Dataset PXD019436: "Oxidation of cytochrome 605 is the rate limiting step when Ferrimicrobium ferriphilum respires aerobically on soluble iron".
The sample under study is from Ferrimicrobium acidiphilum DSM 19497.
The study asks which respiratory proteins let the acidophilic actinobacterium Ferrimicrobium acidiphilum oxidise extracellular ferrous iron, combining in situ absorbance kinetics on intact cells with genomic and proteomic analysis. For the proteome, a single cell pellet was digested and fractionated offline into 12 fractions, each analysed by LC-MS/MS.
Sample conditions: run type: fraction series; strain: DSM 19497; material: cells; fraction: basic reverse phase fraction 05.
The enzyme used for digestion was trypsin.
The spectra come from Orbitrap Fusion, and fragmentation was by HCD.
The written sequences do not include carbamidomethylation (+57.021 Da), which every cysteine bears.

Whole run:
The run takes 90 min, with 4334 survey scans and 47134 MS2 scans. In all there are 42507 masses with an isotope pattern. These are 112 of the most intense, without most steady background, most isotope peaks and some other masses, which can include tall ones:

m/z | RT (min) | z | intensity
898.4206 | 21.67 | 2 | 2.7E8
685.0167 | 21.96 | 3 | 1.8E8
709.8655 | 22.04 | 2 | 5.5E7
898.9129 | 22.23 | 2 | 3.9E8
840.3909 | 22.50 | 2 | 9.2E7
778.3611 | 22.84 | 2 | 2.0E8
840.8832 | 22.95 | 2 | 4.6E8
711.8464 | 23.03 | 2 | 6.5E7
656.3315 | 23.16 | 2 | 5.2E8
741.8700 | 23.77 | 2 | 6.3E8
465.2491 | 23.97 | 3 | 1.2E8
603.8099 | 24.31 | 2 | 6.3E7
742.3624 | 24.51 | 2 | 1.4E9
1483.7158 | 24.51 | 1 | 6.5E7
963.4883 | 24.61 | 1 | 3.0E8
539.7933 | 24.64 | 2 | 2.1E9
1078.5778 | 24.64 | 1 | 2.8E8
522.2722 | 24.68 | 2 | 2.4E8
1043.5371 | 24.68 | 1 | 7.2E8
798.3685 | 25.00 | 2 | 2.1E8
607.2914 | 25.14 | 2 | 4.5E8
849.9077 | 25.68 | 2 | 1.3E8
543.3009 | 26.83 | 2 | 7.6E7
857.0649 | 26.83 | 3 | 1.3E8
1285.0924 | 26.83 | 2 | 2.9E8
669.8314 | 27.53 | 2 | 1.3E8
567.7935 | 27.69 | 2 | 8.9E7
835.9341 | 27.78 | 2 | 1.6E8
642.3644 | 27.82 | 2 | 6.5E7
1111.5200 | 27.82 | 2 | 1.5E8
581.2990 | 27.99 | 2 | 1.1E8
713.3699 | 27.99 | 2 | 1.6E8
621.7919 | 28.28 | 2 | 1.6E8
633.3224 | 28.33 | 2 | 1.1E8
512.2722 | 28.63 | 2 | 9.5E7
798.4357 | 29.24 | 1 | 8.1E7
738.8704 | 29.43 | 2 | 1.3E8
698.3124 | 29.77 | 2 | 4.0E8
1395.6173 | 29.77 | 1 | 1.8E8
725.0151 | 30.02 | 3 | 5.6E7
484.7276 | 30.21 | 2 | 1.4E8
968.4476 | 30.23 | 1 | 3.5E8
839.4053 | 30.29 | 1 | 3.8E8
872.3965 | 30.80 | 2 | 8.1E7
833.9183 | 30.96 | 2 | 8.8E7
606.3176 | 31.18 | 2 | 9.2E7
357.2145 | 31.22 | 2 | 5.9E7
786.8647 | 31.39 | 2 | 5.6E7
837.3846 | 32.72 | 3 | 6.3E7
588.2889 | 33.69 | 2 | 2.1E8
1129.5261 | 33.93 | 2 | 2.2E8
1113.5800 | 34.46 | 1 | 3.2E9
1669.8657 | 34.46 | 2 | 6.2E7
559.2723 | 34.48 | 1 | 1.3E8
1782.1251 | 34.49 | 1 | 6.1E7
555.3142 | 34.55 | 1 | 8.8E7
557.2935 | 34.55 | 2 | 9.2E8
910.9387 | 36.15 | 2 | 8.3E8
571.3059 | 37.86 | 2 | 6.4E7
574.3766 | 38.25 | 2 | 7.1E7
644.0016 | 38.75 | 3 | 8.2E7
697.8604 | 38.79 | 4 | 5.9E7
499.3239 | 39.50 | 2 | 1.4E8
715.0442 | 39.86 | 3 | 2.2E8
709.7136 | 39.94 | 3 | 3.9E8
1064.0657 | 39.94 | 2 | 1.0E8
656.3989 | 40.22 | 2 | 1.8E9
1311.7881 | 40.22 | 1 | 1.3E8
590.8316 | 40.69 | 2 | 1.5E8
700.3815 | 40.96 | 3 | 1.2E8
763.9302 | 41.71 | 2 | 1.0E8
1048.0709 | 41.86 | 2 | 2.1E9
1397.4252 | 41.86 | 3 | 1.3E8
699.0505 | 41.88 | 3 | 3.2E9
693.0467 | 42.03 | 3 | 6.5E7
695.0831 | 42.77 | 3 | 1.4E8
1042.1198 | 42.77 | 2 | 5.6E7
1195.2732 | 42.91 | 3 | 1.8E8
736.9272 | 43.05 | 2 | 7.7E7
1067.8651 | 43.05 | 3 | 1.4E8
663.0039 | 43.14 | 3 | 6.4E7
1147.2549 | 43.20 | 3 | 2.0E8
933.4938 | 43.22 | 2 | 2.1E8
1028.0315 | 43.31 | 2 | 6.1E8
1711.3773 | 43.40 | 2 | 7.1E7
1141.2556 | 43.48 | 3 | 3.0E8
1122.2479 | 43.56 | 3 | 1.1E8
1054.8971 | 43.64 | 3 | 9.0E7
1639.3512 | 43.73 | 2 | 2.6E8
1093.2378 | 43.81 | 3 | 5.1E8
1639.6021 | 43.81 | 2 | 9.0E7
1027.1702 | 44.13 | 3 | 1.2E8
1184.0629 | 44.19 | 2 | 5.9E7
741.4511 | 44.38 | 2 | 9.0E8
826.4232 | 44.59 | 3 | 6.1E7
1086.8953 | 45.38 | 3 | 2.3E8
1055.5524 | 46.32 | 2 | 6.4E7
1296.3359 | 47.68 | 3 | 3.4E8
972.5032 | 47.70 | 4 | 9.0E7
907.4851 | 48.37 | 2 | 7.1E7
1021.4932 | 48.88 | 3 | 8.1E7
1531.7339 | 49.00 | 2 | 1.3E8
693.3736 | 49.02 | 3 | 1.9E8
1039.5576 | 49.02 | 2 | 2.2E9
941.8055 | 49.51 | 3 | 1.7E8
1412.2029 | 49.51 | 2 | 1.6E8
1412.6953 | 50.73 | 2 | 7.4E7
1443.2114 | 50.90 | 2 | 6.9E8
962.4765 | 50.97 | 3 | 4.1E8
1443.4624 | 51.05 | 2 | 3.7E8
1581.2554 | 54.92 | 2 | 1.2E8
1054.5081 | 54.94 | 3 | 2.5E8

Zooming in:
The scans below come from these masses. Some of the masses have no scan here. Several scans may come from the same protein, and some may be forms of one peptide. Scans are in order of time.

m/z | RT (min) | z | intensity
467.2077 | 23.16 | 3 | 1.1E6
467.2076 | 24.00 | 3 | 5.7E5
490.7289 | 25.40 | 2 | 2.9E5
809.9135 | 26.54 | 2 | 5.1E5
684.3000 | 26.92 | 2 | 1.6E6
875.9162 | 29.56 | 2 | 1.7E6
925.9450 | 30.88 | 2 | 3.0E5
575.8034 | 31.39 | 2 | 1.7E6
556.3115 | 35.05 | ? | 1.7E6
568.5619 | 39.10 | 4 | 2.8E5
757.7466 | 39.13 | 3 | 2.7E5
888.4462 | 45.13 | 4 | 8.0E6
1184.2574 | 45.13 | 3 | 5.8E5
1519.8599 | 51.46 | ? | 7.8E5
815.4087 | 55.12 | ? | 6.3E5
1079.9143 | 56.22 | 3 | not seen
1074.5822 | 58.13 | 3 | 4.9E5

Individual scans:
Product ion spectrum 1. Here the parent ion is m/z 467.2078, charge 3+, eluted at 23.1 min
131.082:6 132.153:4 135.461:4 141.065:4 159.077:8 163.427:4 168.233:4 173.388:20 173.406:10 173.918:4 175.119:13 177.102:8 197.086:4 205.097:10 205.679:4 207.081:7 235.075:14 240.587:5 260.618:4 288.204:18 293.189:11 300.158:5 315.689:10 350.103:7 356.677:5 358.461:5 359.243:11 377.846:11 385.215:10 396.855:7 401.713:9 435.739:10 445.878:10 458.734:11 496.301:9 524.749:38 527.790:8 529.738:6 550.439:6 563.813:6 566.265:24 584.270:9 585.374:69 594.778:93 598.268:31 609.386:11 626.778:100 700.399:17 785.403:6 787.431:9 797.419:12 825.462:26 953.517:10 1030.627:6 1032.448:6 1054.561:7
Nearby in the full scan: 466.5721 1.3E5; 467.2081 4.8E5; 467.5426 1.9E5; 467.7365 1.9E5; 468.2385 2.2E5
Matched peaks:
y1: 175.119
y3: 359.243
y5^2: 315.689
y7^2: 401.713
y9^2: 524.749
y10^2: 598.268
y11^2: 626.778
b2: 205.097
y7-17: 785.403
y10-64^2: 566.265
y11-64^2: 594.778
a2: 177.102
p-64^3: 445.878
DIA internal: 300.158
ID: FGM[Oxidation]DMGDRDIAR (0.95)
Source protein: L-glyceraldehyde 3-phosphate reductase (gpr2, A0A0D8FTV8)
Likely co-fragmented peptide: M[Oxidation]SDPSLIR [z=2] - b2 235.075, y2 288.204, b3 350.103, y5 585.374, y6 700.399, y7 787.431

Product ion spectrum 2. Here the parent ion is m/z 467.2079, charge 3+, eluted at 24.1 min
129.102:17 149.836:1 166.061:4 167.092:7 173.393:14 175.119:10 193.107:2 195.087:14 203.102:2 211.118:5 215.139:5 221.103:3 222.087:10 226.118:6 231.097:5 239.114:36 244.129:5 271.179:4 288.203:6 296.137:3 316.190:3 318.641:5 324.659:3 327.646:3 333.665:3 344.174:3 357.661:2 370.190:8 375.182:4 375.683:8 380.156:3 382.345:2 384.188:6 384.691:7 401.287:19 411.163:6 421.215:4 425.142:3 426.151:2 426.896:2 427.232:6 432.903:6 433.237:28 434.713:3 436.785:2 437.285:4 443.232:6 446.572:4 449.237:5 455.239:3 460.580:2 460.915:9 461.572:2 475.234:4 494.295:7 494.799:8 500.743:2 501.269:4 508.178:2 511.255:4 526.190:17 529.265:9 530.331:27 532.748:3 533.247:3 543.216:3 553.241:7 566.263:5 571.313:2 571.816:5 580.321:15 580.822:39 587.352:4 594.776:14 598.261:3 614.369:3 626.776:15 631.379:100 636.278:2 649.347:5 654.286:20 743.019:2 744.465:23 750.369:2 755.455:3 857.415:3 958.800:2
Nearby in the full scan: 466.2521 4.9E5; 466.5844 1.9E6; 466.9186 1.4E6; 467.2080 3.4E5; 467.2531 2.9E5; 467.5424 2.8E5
Same precursor as scan 1. A modification may sit on another residue here, which would move the fragments between the two sites. Shared peaks include scan 1's y1, y10^2 and y11^2.
Matched peaks:
y1: 175.119
y8^2: 475.234
y9^2: 532.748
y10^2: 598.261
y11^2: 626.776
y8-64^2: 443.232
y9-64^2: 500.743
y10-64^2: 566.263
y11-64^2: 594.776
y9^2 isotope: 533.247
ID: FGMDM[Oxidation]GDRDIAR (0.90)
Source protein: L-glyceraldehyde 3-phosphate reductase (gpr2, A0A0D8FTV8)
Likely co-fragmented peptide: THGDDKITEIIR [z=3] - b2 239.114, y2 288.203, b3 296.137, y3 401.287, b4 411.163, b5 526.190, y4 530.331, y5 631.379, b6 654.286, y6 744.465

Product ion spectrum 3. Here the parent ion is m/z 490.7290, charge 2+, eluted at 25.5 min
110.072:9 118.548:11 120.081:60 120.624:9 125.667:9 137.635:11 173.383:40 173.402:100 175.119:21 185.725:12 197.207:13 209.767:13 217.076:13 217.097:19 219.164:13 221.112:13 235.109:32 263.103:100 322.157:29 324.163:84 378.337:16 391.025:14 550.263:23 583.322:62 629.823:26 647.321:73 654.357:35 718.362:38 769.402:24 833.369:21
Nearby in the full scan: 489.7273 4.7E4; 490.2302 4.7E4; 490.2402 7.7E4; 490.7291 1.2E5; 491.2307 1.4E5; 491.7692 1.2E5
Matched peaks:
y1: 175.119
y2: 322.157
y4: 550.263
y5: 647.321
y5^2: 324.163
y6: 718.362
y7: 833.369
b2: 263.103
y5-64: 583.322
y6-64: 654.357
a2: 235.109
Imm-F: 120.081
ID: FDAPLDM[Oxidation]R (0.99)
Source protein: Ribosomal RNA small subunit methyltransferase H (rsmH, A0A0D8FU39)

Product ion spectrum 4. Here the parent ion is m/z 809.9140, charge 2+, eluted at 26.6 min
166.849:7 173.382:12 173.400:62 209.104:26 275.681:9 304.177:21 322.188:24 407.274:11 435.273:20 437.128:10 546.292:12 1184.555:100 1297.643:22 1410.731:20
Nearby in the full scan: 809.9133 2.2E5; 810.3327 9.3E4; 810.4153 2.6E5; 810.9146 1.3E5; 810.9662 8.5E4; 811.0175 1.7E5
Matched peaks:
y11: 1184.555
y12: 1297.643
y13: 1410.731
b2: 209.104
b3: 322.188
b4: 435.273
b3-18: 304.177
ID: HAIIPSDDELAANPR (0.60)
Source protein: Ribosomal RNA small subunit methyltransferase H (rsmH, A0A0D8FU39), if the peptide is right

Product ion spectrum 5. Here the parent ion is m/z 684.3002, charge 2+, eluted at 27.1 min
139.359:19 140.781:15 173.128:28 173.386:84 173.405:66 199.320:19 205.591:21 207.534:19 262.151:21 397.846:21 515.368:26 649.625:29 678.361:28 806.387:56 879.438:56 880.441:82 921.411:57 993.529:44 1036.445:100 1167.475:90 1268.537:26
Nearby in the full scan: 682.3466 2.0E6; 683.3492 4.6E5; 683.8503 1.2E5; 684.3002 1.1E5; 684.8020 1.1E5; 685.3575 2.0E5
Matched peaks:
y2: 262.151
y7: 806.387
y8: 921.411
y9: 1036.445
y10: 1167.475
y11: 1268.537
a2: 173.128
ID: VTMDDGCDLVSR (0.99)
Source protein: Adenosylhomocysteinase (ahcY, A0A0D8FXT6)

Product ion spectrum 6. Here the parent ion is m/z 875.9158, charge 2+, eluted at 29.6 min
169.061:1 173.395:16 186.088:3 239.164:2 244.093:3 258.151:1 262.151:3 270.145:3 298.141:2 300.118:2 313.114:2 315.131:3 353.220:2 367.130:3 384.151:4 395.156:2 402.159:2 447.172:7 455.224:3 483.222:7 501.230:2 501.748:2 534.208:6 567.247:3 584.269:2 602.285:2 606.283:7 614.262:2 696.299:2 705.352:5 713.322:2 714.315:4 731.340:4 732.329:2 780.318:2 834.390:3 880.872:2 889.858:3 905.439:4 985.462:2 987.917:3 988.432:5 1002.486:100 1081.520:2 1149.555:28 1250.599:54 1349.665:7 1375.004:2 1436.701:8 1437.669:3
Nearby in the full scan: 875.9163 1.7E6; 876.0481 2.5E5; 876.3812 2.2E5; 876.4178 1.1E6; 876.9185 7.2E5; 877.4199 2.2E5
Matched peaks:
y2: 262.151
y6: 606.283
y7: 705.352
y8: 834.390
y9: 905.439
y10: 1002.486
y10^2: 501.748
y11: 1149.555
y12: 1250.599
y13: 1349.665
y14: 1436.701
b2: 186.088
b3: 315.131
b4: 402.159
b5: 501.230
b6: 602.285
y10-17: 985.462
b2-17: 169.061
b4-18: 384.151
b5-18: 483.222
b6-18: 584.269
b7-18: 731.340
b7-17: 732.329
NE internal: 244.093
PAE internal: 298.141
ID: ANESVTFPAEVSAGESR (0.99)
Source protein: Chromosomal replication initiator protein DnaA (dnaA1, A0A0D8FTJ1)

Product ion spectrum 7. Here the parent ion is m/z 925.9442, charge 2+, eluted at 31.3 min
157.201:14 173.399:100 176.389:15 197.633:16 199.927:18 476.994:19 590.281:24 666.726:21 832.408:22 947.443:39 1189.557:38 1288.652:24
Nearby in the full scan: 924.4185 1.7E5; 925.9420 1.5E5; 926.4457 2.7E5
Matched peaks:
y5: 590.281
y7: 832.408
y8: 947.443
y10: 1189.557
y11: 1288.652
ID: LSSM[Oxidation]QVEIDELTNAQ[Deamidated]R (0.50); alternatively LSSM[Oxidation]QVEIDELTN[Deamidated]AQR (0.40)
These differ only in where the modification sits.
Source protein: Adenosylhomocysteinase (ahcY, A0A0D8FXT6)

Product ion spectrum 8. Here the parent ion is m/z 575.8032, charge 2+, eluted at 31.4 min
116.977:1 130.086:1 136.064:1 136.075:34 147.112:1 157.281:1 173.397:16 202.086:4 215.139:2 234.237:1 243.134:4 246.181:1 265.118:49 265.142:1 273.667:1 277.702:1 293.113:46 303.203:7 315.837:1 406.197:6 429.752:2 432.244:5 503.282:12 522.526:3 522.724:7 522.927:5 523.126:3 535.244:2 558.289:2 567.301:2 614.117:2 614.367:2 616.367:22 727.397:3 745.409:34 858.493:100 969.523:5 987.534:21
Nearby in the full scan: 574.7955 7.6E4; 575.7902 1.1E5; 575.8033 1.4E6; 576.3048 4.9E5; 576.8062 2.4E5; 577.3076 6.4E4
Matched peaks:
y1: 147.112
y2: 246.181
y3: 303.203
y4: 432.244
y5: 503.282
y6: 616.367
y7: 745.409
y8: 858.493
y8^2: 429.752
y9: 987.534
b2: 293.113
b3: 406.197
b4: 535.244
y1-17: 130.086
y7-18: 727.397
y9-18: 969.523
a2: 265.118
EL-28 internal: 215.139
EL internal: 243.134
Imm-Y: 136.075
ID: YELELAEGVK (0.99)
Source protein: DNA translocase SpoIIIE (spoIIIE, A0A0D8FYH9)

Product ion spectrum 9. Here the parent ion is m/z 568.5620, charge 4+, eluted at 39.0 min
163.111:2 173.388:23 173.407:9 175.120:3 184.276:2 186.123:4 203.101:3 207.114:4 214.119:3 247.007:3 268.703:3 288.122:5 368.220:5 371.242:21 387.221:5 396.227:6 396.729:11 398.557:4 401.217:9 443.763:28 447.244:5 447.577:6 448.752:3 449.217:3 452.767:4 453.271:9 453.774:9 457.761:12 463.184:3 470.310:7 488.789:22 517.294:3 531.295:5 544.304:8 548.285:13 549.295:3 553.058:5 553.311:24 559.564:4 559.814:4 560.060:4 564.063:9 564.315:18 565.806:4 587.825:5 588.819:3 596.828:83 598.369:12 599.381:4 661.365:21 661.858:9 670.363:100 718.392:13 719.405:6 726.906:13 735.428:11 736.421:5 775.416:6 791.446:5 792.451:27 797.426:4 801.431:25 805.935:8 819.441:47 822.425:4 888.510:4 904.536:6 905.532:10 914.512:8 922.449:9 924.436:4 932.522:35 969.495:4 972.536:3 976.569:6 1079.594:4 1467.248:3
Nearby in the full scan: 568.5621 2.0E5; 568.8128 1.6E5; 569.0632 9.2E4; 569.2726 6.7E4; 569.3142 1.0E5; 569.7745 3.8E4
Matched peaks:
y1: 175.120
y3: 371.242
y3^2: 186.123
y4: 470.310
y5: 598.369
y6: 735.428
y6^2: 368.220
y7: 792.451
y7^2: 396.729
y8: 905.532
y8^2: 453.271
y9: 976.569
y9^2: 488.789
y10^2: 553.311
y11^2: 596.828
y12^2: 670.363
y12^3: 447.244
y13^2: 726.906
y15^2: 805.935
b3: 449.217
b4: 548.285
b5: 661.365
b6: 718.392
b7: 819.441
b8: 932.522
b9: 1079.594
y7-17: 775.416
y8-17: 888.510
y10-18^2: 544.304
y11-18^2: 587.825
y15-17^2: 797.426
b7-18: 801.431
b7-18^2: 401.217
b8-18: 914.512
b8-18^2: 457.761
b9-18^2: 531.295
a7: 791.446
p-18^4: 564.063
SEA internal: 288.122
y12^3 isotope: 447.577
y8^2 isotope: 453.774
p-18^4 isotope: 564.315
ID: YREVLGTLFSEALGHQVPVR (0.99)
Source protein: Chromosomal replication initiator protein DnaA (dnaA1, A0A0D8FTJ1)

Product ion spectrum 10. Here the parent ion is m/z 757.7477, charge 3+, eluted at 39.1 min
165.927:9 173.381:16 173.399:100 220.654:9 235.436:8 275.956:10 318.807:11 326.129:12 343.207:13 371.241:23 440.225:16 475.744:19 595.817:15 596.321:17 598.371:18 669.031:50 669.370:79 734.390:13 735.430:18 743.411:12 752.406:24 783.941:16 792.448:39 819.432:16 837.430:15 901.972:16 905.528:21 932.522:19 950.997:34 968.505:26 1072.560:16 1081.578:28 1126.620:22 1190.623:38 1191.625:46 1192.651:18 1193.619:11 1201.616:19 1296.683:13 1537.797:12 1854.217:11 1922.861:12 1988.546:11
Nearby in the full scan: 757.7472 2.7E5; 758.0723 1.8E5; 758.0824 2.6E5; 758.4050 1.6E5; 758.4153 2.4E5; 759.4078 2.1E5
Same neutral mass as scan 9, in a different charge state and at about the same time. The peaks in common include scan 9's b7, b8, y3, y5, y6, y7 and y8.
Matched peaks:
y3: 371.241
y5: 598.371
y6: 735.430
y7: 792.448
y8: 905.528
y11: 1192.651
b7: 819.432
b8: 932.522
b15^2: 837.430
b17^2: 950.997
ID: YREVLGTLFSEALGHQVPVR (0.90)
Source protein: Chromosomal replication initiator protein DnaA (dnaA1, A0A0D8FTJ1)

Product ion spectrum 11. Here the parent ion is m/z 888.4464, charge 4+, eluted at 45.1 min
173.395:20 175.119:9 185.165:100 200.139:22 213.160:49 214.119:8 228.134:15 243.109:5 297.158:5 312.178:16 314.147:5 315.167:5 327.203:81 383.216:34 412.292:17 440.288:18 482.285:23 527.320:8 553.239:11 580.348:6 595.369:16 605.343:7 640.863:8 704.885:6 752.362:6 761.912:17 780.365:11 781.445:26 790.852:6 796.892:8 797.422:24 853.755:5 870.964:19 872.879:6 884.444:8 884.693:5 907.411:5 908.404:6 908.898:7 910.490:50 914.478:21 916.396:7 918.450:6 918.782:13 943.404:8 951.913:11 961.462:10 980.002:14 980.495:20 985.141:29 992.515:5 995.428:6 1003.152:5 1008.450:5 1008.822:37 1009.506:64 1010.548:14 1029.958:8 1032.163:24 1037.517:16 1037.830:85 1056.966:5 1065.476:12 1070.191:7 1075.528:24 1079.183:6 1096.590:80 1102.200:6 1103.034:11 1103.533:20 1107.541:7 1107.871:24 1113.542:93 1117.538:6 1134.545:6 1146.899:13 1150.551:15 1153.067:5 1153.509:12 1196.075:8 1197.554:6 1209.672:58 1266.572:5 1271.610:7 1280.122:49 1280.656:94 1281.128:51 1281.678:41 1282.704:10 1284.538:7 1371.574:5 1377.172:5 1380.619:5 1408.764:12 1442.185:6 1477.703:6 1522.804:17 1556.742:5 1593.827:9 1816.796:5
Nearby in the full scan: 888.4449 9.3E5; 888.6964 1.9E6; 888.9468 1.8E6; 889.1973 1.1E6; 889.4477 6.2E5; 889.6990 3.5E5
Matched peaks:
y1: 175.119
y2: 312.178
y3: 383.216
y4: 482.285
y5: 595.369
y6: 781.445
y7: 910.490
y9: 1096.590
y10: 1209.672
y10^2: 605.343
y11^2: 640.863
y12: 1408.764
y12^2: 704.885
y13: 1522.804
y13^2: 761.912
y14^2: 797.422
y15^2: 870.964
y16^2: 914.478
y17^2: 980.002
y18^2: 1037.517
y19^2: 1103.034
y21^2: 1196.075
y23^2: 1280.122
y23^3: 853.755
y25^2: 1377.172
y25^3: 918.450
y26^3: 961.462
y27^3: 985.141
y28^3: 1008.822
y29^3: 1037.830
y30^3: 1075.528
y31^3: 1113.542
b2: 213.160
b3: 327.203
b4: 440.288
b5: 527.320
b10: 992.515
b16^2: 796.892
b25^2: 1271.610
b6-18: 580.348
a2: 185.165
a4: 412.292
NL-28 internal: 200.139
VN internal: 214.119
NL internal: 228.134
NQ internal: 243.109
NLS-18 internal: 297.158
ANQ internal: 314.147
NLS internal: 315.167
y25^3 isotope: 918.782
y17^2 isotope: 980.495
y19^2 isotope: 1103.533
ID: LVNLSAAEGHPASVMDMSFANQALSVEWLVAHR (0.99)
Source protein: Adenosylhomocysteinase (ahcY, A0A0D8FXT6)

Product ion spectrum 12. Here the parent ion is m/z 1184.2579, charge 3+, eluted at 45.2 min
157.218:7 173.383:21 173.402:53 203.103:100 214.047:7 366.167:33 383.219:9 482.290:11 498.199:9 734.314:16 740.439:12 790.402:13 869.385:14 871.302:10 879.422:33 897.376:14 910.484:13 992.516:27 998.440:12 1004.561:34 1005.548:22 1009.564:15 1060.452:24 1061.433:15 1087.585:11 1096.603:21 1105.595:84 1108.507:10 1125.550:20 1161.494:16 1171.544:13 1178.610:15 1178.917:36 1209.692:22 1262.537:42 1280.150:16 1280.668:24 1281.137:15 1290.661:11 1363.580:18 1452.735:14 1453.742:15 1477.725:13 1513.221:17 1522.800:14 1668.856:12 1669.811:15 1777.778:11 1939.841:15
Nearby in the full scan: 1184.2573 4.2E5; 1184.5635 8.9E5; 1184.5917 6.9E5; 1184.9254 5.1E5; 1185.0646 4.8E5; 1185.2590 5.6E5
Same neutral mass as scan 11, at another charge and at about the same time. Recurring here: that scan's b10, y3, y4, y7, y9, y10, y13 and y23^2.
Matched peaks:
y3: 383.219
y4: 482.290
y7: 910.484
y8: 1009.564
y9: 1096.603
y10: 1209.692
y13: 1522.800
y23^2: 1280.150
y31^2: 1669.811
b10: 992.516
b15: 1477.725
b23^2: 1171.544
ID: LVNLSAAEGHPASVMDMSFANQALSVEWLVAHR (0.90)
Source protein: Adenosylhomocysteinase (ahcY, A0A0D8FXT6)

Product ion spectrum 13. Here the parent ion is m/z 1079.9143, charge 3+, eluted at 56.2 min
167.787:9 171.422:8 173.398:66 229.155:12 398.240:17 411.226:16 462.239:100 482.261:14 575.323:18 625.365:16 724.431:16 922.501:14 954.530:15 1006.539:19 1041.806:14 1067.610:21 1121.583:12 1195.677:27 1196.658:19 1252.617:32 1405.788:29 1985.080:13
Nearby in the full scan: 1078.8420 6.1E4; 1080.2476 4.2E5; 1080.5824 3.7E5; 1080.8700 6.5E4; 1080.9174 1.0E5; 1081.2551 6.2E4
Matched peaks:
y4: 462.239
y5: 575.323
y9: 1006.539
y10: 1121.583
y11: 1252.617
b7: 625.365
b8: 724.431
b10: 954.530
b11: 1067.610
b12: 1195.677
b14: 1405.788
y4-64: 398.240
PALE internal: 411.226
PALEA internal: 482.261
ID: GLGAQVVVTEIQPLPALEAVMDGFQVLPM[Oxidation]AK (0.90)
Source protein: Adenosylhomocysteinase (ahcY, A0A0D8FXT6)

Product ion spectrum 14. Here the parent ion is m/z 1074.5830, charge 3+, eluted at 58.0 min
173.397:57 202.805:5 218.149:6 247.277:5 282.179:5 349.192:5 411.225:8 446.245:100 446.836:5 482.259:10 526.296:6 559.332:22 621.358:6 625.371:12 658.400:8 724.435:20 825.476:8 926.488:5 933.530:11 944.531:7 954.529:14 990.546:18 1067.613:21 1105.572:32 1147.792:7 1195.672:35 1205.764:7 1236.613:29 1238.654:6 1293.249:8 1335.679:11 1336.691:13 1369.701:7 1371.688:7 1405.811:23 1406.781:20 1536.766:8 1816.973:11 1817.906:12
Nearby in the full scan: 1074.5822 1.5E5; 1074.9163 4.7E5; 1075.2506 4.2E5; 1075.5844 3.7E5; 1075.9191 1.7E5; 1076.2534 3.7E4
Compared with scan 13, this peptide measures about 15.99 Da lighter. The peaks in common include that scan's b7, b8, b10, b11, b12 and b14. Moved by the same mass: scan 13's y4 to 446.245, y5 to 559.332, y9 to 990.546, y10 to 1105.572, y11 to 1236.613.
Matched peaks:
y2: 218.149
y3: 349.192
y4: 446.245
y5: 559.332
y6: 658.400
y8: 933.530
y9: 990.546
y10: 1105.572
y11: 1236.613
y12: 1335.679
b6: 526.296
b7: 625.371
b8: 724.435
b9: 825.476
b10: 954.529
b11: 1067.613
b12: 1195.672
b14: 1405.811
PALE internal: 411.225
PALEA internal: 482.259
y12 isotope: 1336.691
ID: GLGAQVVVTEIQPLPALEAVMDGFQVLPMAK (0.99)
Source protein: Adenosylhomocysteinase (ahcY, A0A0D8FXT6)

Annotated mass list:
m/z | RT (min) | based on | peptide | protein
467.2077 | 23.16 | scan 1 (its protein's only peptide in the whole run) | FGM[Oxidation]DMGDRDIAR | gpr2 (rests on one peptide)
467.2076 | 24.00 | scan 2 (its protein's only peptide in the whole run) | FGMDM[Oxidation]GDRDIAR | gpr2 (rests on one peptide)
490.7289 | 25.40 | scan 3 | FDAPLDM[Oxidation]R | rsmH
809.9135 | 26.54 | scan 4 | HAIIPSDDELAANPR (uncertain) | rsmH, if the peptide is right
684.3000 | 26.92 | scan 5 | VTMDDGCDLVSR | ahcY
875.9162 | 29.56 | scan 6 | ANESVTFPAEVSAGESR | dnaA1
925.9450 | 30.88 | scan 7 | LSSM[Oxidation]QVEIDELTNAQ[Deamidated]R (site uncertain) | ahcY
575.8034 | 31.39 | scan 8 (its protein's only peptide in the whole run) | YELELAEGVK | spoIIIE (rests on one peptide)
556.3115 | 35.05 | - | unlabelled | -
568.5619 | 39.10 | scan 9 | YREVLGTLFSEALGHQVPVR | dnaA1
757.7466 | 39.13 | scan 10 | YREVLGTLFSEALGHQVPVR | dnaA1
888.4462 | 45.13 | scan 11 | LVNLSAAEGHPASVMDMSFANQALSVEWLVAHR | ahcY
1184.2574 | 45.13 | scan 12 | LVNLSAAEGHPASVMDMSFANQALSVEWLVAHR | ahcY
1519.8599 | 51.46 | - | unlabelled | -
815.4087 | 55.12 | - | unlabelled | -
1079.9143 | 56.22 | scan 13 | GLGAQVVVTEIQPLPALEAVMDGFQVLPM[Oxidation]AK | ahcY
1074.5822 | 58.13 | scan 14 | GLGAQVVVTEIQPLPALEAVMDGFQVLPMAK | ahcY

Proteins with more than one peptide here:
- Scans 5, 7, 11, 12, 13 and 14: 4 peptides of Adenosylhomocysteinase (ahcY, A0A0D8FXT6). These scans cover residues 121-132, 228-258, 344-376 and 399-414 of its 425 residues.
- Scans 6, 9 and 10: 2 peptides of Chromosomal replication initiator protein DnaA (dnaA1, A0A0D8FTJ1). These scans cover residues 58-77 and 82-98 of its 466 residues.